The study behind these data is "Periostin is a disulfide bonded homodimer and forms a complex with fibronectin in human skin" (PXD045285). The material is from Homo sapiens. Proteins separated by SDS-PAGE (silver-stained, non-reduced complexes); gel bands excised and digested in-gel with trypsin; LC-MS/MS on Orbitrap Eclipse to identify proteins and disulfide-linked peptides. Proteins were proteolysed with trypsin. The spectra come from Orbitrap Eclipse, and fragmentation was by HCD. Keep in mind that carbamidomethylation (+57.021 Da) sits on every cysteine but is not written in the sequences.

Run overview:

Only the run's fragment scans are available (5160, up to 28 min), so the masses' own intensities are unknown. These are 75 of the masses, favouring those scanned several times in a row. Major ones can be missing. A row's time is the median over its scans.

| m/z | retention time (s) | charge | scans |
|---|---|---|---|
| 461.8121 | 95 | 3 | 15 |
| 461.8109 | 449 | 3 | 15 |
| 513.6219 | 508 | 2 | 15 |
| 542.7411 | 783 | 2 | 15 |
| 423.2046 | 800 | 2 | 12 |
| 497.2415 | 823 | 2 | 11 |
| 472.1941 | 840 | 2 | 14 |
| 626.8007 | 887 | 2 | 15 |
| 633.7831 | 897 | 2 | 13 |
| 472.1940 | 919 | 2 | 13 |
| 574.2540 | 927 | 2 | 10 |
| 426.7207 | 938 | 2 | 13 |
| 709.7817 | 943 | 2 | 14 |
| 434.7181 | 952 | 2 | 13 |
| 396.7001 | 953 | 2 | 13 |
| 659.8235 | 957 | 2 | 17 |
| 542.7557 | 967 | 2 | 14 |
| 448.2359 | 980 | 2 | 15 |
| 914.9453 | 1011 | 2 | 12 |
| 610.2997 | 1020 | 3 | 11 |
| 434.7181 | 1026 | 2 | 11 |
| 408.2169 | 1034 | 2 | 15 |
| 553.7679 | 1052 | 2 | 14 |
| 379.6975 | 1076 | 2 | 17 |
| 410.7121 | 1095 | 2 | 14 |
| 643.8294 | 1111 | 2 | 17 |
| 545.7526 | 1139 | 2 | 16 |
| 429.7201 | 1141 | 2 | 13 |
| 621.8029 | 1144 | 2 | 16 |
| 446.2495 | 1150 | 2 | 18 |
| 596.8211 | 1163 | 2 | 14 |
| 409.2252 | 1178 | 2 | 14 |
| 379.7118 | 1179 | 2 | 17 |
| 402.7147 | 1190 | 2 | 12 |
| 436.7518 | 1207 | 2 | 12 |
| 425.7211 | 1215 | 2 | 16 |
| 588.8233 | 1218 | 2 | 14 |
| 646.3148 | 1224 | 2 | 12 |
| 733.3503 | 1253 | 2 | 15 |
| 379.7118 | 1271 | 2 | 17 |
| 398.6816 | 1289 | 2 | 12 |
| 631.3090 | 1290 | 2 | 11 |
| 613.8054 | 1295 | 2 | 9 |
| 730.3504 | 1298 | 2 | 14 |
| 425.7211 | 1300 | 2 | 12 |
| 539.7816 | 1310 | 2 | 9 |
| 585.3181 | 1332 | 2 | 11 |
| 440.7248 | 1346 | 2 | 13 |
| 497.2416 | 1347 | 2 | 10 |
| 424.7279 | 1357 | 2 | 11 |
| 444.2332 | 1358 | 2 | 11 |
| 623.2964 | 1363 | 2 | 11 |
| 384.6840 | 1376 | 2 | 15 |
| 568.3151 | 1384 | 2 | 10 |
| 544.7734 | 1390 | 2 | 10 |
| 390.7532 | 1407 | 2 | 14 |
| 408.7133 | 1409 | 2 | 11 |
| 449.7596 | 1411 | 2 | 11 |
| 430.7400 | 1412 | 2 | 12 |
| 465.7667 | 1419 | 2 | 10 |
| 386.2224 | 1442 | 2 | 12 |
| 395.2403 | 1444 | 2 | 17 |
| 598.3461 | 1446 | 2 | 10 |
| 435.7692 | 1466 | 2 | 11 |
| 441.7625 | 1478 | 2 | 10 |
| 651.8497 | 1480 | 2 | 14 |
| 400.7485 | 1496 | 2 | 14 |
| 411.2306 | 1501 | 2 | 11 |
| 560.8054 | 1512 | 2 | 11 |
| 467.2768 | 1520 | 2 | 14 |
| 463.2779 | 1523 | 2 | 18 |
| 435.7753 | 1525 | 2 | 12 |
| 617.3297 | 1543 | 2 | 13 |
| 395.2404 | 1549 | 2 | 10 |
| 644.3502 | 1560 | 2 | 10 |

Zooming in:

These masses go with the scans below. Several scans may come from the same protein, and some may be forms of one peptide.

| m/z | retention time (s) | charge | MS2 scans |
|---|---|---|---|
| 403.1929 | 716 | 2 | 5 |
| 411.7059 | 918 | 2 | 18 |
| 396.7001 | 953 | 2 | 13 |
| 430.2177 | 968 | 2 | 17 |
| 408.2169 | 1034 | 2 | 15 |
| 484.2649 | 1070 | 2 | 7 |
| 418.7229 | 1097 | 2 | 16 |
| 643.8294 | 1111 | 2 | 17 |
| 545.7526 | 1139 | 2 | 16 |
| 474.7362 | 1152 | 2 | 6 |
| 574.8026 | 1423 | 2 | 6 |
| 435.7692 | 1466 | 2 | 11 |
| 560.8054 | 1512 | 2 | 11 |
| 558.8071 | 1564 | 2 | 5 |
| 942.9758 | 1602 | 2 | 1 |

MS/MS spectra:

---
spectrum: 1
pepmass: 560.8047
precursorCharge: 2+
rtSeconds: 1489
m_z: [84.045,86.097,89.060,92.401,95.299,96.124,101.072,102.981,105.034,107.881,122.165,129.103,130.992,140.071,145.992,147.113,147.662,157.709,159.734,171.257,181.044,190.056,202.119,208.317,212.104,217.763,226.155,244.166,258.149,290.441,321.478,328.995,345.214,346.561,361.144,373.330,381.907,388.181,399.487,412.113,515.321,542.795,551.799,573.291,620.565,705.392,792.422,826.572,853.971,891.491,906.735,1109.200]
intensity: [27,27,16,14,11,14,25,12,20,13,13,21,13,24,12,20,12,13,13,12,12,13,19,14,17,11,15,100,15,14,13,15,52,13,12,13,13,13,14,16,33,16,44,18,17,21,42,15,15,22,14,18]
Peak identities: 84.045 is imm Q-NH3, 101.072 is a1, 129.103 is y1-H2O, 147.113 is y1, 202.119 is a2, 212.104 is b2-H2O, 226.155 is y2-H2O, 244.166 is y2, 345.214 is y3, 515.321 is y5, 551.799 is prec-H2O²⁺, 705.392 is y6, 792.422 is y7, 891.491 is y8
Candidate peptides:
#1 QTVSW(kyn)AVTPK	high

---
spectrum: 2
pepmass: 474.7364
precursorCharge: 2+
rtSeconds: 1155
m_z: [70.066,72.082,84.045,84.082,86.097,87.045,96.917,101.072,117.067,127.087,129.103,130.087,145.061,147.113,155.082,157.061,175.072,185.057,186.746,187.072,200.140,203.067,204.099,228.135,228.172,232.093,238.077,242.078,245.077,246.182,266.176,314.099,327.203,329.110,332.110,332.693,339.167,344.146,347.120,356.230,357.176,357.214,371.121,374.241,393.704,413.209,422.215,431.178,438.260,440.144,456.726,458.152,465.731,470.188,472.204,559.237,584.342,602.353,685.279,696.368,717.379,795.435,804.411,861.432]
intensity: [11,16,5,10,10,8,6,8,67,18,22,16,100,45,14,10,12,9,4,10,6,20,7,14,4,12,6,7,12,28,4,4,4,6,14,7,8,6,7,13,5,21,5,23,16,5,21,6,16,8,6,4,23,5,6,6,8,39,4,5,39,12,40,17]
Peak identities: 72.082 is imm V, 84.045 is imm E-H2O, 84.082 is imm K-NH3, 101.072 is imm Q, 117.067 is a2, 129.103 is y1-H2O, 130.087 is y1-NH3, 145.061 is b2, 147.113 is y1, 175.072 is SD-CO internal, 185.057 is SD-H2O internal, 200.140 is VQ-CO internal, 203.067 is SD internal, 204.099 is a3, 228.135 is VQ internal, 228.172 is y2-H2O, 232.093 is b3, 245.077 is DE internal, 246.182 is y2, 314.099 is SDE-H2O internal, 327.203 is VQV internal, 329.110 is b4-H2O, 332.110 is SDE internal, 339.167 is EVQ-H2O internal, 344.146 is DEV internal, 347.120 is b4, 356.230 is y3-H2O, 357.176 is EVQ internal, 357.214 is y3-NH3, 374.241 is y3, 393.704 is y7-H2O²⁺, 422.215 is y8-H2O²⁺, 431.178 is SDEV internal, 458.152 is b5-H2O, 465.731 is prec-H2O²⁺, 472.204 is DEVQ internal, 584.342 is y5-H2O, 602.353 is y5, 685.279 is b7-H2O, 717.379 is y6, 804.411 is y7, 861.432 is y8
Candidate peptides:
#1 SGSDEVQVK	very high

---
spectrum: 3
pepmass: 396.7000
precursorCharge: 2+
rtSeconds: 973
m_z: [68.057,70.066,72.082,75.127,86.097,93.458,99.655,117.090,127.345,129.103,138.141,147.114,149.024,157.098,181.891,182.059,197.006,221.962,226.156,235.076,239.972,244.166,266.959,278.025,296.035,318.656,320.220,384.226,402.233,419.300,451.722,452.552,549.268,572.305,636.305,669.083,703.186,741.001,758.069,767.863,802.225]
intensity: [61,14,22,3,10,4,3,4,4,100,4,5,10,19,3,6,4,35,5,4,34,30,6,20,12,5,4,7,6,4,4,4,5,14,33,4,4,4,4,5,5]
Peak identities: 70.066 is imm P, 72.082 is imm V, 129.103 is a2, 147.114 is y1, 157.098 is b2, 226.156 is y2-H2O, 235.076 is SM(ox) internal, 244.166 is y2, 318.656 is y6²⁺, 384.226 is y4-H2O, 402.233 is y4, 549.268 is y5, 572.305 is y6-CH4SO, 636.305 is y6
Candidate peptides:
#1 GVSM(ox)GTPK	very high

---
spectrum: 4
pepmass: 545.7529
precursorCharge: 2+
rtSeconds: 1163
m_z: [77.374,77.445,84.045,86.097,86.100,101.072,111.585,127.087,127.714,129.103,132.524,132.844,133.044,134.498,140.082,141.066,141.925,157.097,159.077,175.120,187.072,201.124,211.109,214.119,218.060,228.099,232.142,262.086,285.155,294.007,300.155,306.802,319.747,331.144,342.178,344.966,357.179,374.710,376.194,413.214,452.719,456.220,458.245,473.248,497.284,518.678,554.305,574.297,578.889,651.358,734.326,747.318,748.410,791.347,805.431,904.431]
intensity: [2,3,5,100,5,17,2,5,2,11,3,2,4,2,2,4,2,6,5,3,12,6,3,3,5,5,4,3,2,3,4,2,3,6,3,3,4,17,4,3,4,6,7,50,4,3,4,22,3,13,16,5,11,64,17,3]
Peak identities: 86.097 is imm L/I, 133.044 is imm C(cam), 159.077 is a2, 175.120 is y1, 187.072 is b2, 218.060 is GC internal, 232.142 is y2, 262.086 is CT internal, 300.155 is b3, 331.144 is IGC internal, 357.179 is b4, 376.194 is y4, 452.719 is y9²⁺, 456.220 is y5-NH3, 473.248 is y5, 574.297 is y6, 734.326 is y7, 791.347 is y8, 904.431 is y9
Candidate peptides:
#1 ADIGCTPGSGR	very high

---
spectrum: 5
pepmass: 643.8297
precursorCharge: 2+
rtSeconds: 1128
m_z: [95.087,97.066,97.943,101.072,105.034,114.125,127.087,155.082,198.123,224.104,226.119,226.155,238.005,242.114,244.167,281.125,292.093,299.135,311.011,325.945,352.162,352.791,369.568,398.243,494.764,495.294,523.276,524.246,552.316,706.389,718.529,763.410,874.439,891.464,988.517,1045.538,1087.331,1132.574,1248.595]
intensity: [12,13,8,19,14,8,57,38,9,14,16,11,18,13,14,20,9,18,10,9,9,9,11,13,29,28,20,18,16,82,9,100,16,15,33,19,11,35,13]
Peak identities: 101.072 is imm Q, 127.087 is a2, 155.082 is b2, 198.123 is PQ-CO internal, 224.104 is b3-H2O, 226.119 is PQ internal, 226.155 is y2-H2O, 242.114 is b3, 244.167 is y2, 281.125 is b4-H2O, 299.135 is b4, 398.243 is y4, 494.764 is y11²⁺, 495.294 is y5, 523.276 is y12²⁺, 524.246 is b6, 552.316 is y6, 706.389 is y8, 763.410 is y9, 874.439 is y10-NH3, 891.464 is y10, 988.517 is y11, 1045.538 is y12, 1132.574 is y13
Candidate peptides:
#1 GPSGPQGPGGPPGPK	very high

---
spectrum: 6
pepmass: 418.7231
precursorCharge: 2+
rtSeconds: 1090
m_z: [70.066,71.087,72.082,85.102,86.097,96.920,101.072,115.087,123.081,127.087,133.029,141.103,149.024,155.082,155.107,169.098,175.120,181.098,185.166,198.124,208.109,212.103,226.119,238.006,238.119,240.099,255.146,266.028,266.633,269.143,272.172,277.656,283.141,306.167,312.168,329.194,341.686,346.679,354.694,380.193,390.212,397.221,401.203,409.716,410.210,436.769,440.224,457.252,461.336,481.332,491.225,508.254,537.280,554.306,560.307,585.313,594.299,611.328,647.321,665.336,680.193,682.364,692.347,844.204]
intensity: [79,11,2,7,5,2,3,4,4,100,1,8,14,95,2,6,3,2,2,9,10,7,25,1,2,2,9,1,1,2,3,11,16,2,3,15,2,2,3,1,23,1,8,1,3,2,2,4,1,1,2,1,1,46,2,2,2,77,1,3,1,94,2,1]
Peak identities: 70.066 is imm P, 101.072 is imm Q, 127.087 is a2, 141.103 is PA-CO internal, 155.082 is b2, 169.098 is PA internal, 175.120 is y1, 198.124 is a3, 208.109 is b3-H2O, 226.119 is b3, 255.146 is y2-NH3, 269.143 is y5-NH3²⁺, 272.172 is y2, 277.656 is y5²⁺, 283.141 is b4, 306.167 is y6²⁺, 312.168 is y3-NH3, 329.194 is y3, 341.686 is y7²⁺, 380.193 is b5, 390.212 is y8²⁺, 409.716 is prec-H2O²⁺, 410.210 is prec-NH3²⁺, 440.224 is y4-NH3, 457.252 is y4, 491.225 is b6-NH3, 508.254 is b6, 537.280 is y5-NH3, 554.306 is y5, 594.299 is y6-NH3, 611.328 is y6, 665.336 is y7-NH3, 682.364 is y7
Candidate peptides:
#1 GPAGPQGPR	very high

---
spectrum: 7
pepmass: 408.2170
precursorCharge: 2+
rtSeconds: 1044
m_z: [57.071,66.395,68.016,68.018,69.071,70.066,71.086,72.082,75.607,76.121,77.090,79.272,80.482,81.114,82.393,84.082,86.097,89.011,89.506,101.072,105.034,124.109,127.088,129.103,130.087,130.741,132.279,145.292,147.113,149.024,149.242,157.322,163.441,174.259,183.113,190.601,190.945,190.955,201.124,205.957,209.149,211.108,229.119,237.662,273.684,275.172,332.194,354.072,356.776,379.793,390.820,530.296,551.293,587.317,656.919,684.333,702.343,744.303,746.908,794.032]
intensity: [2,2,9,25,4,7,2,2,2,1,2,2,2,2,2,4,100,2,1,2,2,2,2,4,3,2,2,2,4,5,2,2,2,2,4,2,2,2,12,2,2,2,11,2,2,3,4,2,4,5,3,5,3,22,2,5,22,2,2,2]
Peak identities: 70.066 is imm P, 84.082 is imm K-NH3, 86.097 is imm L/I, 101.072 is imm Q, 129.103 is y1-H2O, 130.087 is y1-NH3, 147.113 is y1, 201.124 is a2, 211.108 is b2-H2O, 229.119 is b2, 275.172 is y2, 332.194 is y3, 530.296 is y5, 587.317 is y6, 684.333 is y7-H2O, 702.343 is y7
Candidate peptides:
#1 IDGPTGQK	very high

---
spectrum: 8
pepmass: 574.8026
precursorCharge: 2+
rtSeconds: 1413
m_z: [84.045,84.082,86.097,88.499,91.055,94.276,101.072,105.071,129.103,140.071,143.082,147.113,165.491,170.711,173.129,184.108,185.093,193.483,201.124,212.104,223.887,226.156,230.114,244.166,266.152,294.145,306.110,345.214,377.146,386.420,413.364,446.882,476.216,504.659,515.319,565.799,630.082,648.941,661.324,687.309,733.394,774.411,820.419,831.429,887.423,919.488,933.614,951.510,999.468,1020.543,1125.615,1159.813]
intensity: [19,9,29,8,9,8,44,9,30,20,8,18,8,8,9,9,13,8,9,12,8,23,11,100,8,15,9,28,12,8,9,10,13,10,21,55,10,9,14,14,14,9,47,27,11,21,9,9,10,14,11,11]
Relative to scan 1, the neutral mass is about 28.00 Da heavier. Shared peaks include scan 1's y1, y2, y3 and y5. Shifted by that mass: that scan's y6 to 733.394, y7 to 820.419, y8 to 919.488.
Peak identities: 84.045 is imm Q-NH3, 84.082 is imm K-NH3, 101.072 is a1, 129.103 is y1-H2O, 147.113 is y1, 173.129 is TV-CO internal, 201.124 is TV internal, 212.104 is b2-H2O, 226.156 is y2-H2O, 230.114 is b2, 244.166 is y2, 306.110 is SW(diox) internal, 345.214 is y3, 377.146 is SW(diox)A internal, 476.216 is VSW(diox)A internal, 515.319 is y5, 565.799 is prec-H2O²⁺, 687.309 is b6-H2O, 733.394 is y6, 820.419 is y7, 887.423 is b8-H2O, 919.488 is y8, 1020.543 is y9
Candidate peptides:
#1 QTVSW(diox)AVTPK	high

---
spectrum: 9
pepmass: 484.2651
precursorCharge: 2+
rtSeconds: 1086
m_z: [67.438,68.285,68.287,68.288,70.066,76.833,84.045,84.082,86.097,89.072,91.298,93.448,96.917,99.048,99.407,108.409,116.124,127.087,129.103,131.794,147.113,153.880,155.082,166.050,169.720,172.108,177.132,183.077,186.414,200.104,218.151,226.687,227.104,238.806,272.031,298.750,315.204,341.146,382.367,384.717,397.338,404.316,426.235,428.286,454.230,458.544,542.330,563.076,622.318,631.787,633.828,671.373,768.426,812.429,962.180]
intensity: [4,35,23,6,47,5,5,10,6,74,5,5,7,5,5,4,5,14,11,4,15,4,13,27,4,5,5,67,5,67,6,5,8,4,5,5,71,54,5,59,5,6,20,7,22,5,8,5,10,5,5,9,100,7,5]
Peak identities: 70.066 is imm P, 84.045 is imm E-H2O, 84.082 is imm K-NH3, 86.097 is imm L/I, 129.103 is y1-H2O, 147.113 is y1, 172.108 is a2, 183.077 is b2-NH3, 200.104 is b2, 218.151 is y2, 227.104 is PE internal, 315.204 is y3, 341.146 is PEN internal, 384.717 is y7²⁺, 428.286 is y4, 454.230 is PENI internal, 542.330 is y5, 622.318 is PENIPA internal, 671.373 is y6, 768.426 is y7
Candidate peptides:
#1 AQPENIPAK	very high

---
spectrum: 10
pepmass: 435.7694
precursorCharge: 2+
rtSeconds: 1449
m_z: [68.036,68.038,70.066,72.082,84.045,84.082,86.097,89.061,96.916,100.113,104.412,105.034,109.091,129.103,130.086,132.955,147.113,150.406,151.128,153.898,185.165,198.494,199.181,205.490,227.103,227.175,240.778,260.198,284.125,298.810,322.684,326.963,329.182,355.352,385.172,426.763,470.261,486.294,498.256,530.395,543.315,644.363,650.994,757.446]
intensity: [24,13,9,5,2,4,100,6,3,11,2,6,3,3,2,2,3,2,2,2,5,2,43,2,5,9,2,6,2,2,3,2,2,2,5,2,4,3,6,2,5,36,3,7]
Peak identities: 70.066 is imm P, 84.045 is imm E-H2O, 84.082 is imm K-NH3, 86.097 is imm L/I, 129.103 is y1-H2O, 130.086 is y1-NH3, 147.113 is y1, 199.181 is a2, 227.103 is PE internal, 227.175 is b2, 260.198 is y2, 284.125 is GPE internal, 322.684 is y6²⁺, 385.172 is TGPE internal, 426.763 is prec-H2O²⁺, 486.294 is y4, 543.315 is y5, 644.363 is y6, 757.446 is y7
Candidate peptides:
#1 IITGPEIK	very high

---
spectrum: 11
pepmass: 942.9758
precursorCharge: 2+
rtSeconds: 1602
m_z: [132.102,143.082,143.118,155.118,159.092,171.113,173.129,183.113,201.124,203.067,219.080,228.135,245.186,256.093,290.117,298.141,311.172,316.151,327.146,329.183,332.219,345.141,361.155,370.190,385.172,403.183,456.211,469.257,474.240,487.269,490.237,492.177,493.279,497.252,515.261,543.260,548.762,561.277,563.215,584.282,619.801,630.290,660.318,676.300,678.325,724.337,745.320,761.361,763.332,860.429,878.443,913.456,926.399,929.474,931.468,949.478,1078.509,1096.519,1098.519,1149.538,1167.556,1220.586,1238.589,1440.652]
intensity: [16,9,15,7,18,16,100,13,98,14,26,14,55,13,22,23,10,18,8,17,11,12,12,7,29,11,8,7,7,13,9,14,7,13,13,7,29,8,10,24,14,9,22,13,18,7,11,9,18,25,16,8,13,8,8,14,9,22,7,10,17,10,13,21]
Peak identities: 132.102 is y1, 143.118 is a2, 159.092 is imm W, 171.113 is b2, 228.135 is b3, 245.186 is y2, 290.117 is AM(ox)A internal, 298.141 is SDI-H2O internal, 311.172 is b4-H2O, 316.151 is SDI internal, 329.183 is b4, 332.219 is y3, 345.141 is AASD internal, 361.155 is AM(ox)AA internal, 403.183 is SDIS internal, 487.269 is a5, 497.252 is b5-H2O, 515.261 is b5, 660.318 is b6-H2O, 678.325 is b6, 860.429 is b8-H2O, 878.443 is b8, 931.468 is b9-H2O, 949.478 is b9, 1078.509 is b10-H2O, 1096.519 is b10, 1149.538 is b11-H2O, 1167.556 is b11, 1220.586 is b12-H2O, 1238.589 is b12, 1440.652 is b14
Candidate peptides:
#1 VAGTWYSLAM(ox)AASDISLL	very high

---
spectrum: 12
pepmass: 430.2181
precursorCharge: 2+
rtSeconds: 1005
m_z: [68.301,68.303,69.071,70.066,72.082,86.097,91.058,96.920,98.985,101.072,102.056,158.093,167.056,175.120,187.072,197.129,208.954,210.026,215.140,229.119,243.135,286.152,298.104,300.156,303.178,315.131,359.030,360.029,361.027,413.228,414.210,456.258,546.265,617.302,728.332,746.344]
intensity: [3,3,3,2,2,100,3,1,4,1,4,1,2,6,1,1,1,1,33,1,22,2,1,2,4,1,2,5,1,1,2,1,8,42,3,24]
Peak identities: 86.097 is imm L/I, 101.072 is imm Q, 102.056 is imm E, 158.093 is y1-NH3, 175.120 is y1, 187.072 is AD internal, 215.140 is a2, 243.135 is b2, 286.152 is y3-NH3, 303.178 is y3, 315.131 is ADQ internal, 413.228 is y4-H2O, 414.210 is y4-NH3, 546.265 is y5, 617.302 is y6, 728.332 is y7-H2O, 746.344 is y7
Candidate peptides:
#1 IEADQGAR	very high

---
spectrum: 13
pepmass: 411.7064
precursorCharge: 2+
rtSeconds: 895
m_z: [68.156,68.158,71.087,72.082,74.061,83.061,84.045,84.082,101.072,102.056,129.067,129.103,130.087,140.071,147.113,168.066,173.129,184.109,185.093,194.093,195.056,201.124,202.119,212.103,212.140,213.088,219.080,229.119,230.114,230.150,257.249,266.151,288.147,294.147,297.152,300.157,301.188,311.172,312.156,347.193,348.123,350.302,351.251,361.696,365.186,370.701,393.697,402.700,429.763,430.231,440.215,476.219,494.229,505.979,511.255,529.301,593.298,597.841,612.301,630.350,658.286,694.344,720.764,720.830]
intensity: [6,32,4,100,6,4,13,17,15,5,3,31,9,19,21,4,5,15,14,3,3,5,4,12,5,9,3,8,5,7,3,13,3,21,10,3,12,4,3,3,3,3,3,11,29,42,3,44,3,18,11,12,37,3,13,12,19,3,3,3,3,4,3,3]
Peak identities: 72.082 is imm V, 74.061 is imm T, 84.045 is imm E-H2O, 84.082 is imm K-NH3, 101.072 is a1, 102.056 is imm E, 129.103 is y1-H2O, 130.087 is y1-NH3, 147.113 is y1, 173.129 is TV-CO internal, 201.124 is TV internal, 202.119 is a2, 212.103 is b2-H2O, 213.088 is b2-NH3, 219.080 is AM(ox) internal, 229.119 is VE internal, 230.114 is b2, 230.150 is y2-CH4SO, 288.147 is y5-H2O²⁺, 294.147 is y2, 297.152 is y5²⁺, 300.157 is VEA internal, 301.188 is a3, 311.172 is b3-H2O, 312.156 is b3-NH3, 348.123 is EAM(ox) internal, 365.186 is y3, 402.700 is prec-H2O²⁺, 430.231 is y4-CH4SO, 440.215 is b4-H2O, 476.219 is y4-H2O, 494.229 is y4, 511.255 is b5-H2O, 529.301 is y5-CH4SO, 593.298 is y5, 612.301 is b6-CH4SO, 630.350 is y6-CH4SO, 658.286 is b6-H2O, 694.344 is y6
Candidate peptides:
#1 QTVEAM(ox)K	very high

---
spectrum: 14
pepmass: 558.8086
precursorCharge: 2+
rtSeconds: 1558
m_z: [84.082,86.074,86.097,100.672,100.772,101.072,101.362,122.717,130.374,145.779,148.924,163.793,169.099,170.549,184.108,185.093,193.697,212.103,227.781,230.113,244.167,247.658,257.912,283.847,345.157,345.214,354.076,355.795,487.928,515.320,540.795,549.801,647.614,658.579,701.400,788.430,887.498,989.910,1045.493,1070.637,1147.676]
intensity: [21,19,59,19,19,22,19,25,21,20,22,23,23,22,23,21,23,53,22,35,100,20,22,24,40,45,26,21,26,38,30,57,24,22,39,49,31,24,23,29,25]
Compared with scan 1, the neutral mass is about 3.99 Da lighter. Recurring here: scan 1's y2, y3 and y5. Moved by the same mass: that scan's y6 to 701.400, y7 to 788.430, y8 to 887.498.
Peak identities: 84.082 is imm K-NH3, 101.072 is a1, 212.103 is b2-H2O, 230.113 is b2, 244.167 is y2, 345.157 is SWA internal, 345.214 is y3, 515.320 is y5, 549.801 is prec-H2O²⁺, 701.400 is y6, 788.430 is y7, 887.498 is y8
Candidate peptides:
#1 QTVSWAVTPK	very high

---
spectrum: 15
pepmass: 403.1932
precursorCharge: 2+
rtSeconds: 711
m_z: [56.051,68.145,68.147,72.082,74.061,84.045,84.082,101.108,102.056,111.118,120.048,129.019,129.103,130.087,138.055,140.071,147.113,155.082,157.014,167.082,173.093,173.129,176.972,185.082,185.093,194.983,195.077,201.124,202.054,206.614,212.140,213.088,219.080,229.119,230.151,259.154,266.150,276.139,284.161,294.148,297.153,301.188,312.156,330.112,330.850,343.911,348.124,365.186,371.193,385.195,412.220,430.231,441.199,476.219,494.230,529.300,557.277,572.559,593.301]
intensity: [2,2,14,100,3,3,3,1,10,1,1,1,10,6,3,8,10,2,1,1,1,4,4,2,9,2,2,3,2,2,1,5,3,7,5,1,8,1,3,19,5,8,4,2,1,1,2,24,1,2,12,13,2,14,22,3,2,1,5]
Compared with scan 13, the neutral mass is about 17.03 Da lighter. Shared peaks include scan 13's y1, y2, y3, y4, y5 and y5²⁺. Moved by the same mass: that scan's b2 to 213.088.
Peak identities: 72.082 is imm V, 74.061 is imm T, 84.045 is a1, 84.082 is imm K-NH3, 101.108 is imm K, 102.056 is imm E, 129.103 is y1-H2O, 130.087 is y1-NH3, 147.113 is y1, 173.129 is TV-CO internal, 185.093 is a2, 195.077 is b2-H2O, 201.124 is TV internal, 213.088 is b2, 219.080 is AM(ox) internal, 229.119 is VE internal, 230.151 is y2-CH4SO, 276.139 is y2-H2O, 284.161 is a3, 294.148 is y2, 297.153 is y5²⁺, 301.188 is y3-CH4SO, 312.156 is b3, 330.112 is EAM(ox)-H2O internal, 348.124 is EAM(ox) internal, 365.186 is y3, 371.193 is prec-CH4SO²⁺, 430.231 is y4-CH4SO, 441.199 is b4, 476.219 is y4-H2O, 494.230 is y4, 529.300 is y5-CH4SO, 593.301 is y5
Candidate peptides:
#1 (pyro)-QTVEAM(ox)K	very high

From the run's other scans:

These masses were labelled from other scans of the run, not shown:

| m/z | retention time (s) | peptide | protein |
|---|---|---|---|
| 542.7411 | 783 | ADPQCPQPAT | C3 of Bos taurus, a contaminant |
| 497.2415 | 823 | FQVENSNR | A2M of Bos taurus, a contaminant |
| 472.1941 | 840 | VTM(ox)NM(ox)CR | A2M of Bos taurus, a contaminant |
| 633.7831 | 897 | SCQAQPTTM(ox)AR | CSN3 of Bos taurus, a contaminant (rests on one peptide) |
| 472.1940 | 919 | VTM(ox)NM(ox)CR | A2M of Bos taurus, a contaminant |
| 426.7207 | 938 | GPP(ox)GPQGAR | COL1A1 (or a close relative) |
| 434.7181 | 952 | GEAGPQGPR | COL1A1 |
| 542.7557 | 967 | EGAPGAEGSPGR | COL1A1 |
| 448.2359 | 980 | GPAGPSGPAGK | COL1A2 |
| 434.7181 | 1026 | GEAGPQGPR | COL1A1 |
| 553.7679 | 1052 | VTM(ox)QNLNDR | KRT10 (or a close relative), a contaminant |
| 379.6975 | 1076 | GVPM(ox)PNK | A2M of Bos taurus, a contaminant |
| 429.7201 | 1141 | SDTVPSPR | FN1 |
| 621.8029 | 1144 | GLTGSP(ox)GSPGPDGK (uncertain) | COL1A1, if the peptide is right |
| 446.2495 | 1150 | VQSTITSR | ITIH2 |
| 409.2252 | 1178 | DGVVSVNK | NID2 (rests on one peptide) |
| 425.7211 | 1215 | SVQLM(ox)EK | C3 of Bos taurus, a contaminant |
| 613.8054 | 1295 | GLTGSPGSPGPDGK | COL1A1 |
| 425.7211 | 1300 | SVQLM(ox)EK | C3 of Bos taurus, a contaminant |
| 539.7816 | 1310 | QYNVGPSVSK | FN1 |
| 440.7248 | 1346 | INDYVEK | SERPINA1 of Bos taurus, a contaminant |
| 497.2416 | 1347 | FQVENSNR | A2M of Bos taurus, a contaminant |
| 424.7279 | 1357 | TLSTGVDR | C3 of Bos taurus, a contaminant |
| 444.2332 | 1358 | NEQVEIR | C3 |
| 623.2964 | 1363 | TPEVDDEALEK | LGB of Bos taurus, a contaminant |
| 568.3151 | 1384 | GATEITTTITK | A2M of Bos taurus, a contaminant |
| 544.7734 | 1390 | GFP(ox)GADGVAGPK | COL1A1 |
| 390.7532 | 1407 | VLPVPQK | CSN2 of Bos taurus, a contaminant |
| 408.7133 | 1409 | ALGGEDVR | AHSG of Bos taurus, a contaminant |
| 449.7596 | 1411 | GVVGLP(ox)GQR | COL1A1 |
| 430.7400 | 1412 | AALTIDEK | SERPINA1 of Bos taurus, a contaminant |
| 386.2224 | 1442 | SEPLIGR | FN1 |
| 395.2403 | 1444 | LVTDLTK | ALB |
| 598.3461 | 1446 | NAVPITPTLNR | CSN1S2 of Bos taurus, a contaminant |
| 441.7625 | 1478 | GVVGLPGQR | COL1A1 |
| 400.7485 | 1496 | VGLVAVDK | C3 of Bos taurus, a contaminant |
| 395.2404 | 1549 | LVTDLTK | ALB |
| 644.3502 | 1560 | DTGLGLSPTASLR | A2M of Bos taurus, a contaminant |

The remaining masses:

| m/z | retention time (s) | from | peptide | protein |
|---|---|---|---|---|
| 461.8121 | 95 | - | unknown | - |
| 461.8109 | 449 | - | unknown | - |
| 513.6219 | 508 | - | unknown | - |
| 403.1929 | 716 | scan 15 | (pyro)-QTVEAM(ox)K | ITIH2 |
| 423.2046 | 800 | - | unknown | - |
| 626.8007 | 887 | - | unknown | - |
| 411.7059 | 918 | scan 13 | QTVEAM(ox)K | ITIH2 |
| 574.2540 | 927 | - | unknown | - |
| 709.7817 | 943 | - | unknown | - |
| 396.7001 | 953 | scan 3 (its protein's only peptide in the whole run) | GVSM(ox)GTPK | IGF2R (rests on one peptide) |
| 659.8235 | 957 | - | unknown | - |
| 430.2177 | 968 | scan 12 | IEADQGAR | C3 of Bos taurus, a contaminant |
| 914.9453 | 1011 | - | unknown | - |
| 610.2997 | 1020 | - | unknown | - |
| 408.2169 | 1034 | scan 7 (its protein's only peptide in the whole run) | IDGPTGQK | LTBP1 (rests on one peptide) |
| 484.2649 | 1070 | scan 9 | AQPENIPAK | COL1A2 |
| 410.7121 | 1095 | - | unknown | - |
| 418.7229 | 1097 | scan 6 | GPAGPQGPR | COL1A1 |
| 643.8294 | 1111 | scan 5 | GPSGPQGPGGPPGPK | COL1A1 |
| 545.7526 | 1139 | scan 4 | ADIGCTPGSGR | C3 of Bos taurus, a contaminant |
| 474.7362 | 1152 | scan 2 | SGSDEVQVK | C3 of Bos taurus, a contaminant |
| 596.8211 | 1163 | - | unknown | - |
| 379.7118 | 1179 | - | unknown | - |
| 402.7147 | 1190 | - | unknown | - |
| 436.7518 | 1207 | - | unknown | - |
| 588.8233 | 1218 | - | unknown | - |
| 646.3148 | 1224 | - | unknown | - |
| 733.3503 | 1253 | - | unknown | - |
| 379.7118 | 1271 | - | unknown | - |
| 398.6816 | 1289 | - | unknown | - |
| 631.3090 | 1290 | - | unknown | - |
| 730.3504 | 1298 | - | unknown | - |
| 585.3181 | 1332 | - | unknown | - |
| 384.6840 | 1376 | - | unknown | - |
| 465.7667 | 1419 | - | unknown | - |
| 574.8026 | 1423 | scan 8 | QTVSW(diox)AVTPK | A2M of Bos taurus, a contaminant |
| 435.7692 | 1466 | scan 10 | IITGPEIK | POSTN |
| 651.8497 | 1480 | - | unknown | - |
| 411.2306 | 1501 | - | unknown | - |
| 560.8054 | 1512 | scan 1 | QTVSW(kyn)AVTPK | A2M of Bos taurus, a contaminant |
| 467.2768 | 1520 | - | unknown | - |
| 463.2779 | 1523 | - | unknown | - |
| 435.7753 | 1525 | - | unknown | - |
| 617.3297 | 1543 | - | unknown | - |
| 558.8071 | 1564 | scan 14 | QTVSWAVTPK | A2M of Bos taurus, a contaminant |
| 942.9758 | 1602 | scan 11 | VAGTWYSLAM(ox)AASDISLL | LGB of Bos taurus, a contaminant |

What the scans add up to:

- Scans 2, 4 and 12: 3 peptides of Complement C3 (C3, Q2UVX4, Bos taurus), a common contaminant. These scans cover residues 583-590, 621-631 and 1569-1577 of its 1661 residues.
- Scans 5 and 6: 2 peptides of Collagen alpha-1(I) chain (COL1A1, P02452). These scans cover residues 416-430 and 1085-1093 of its 1464 residues.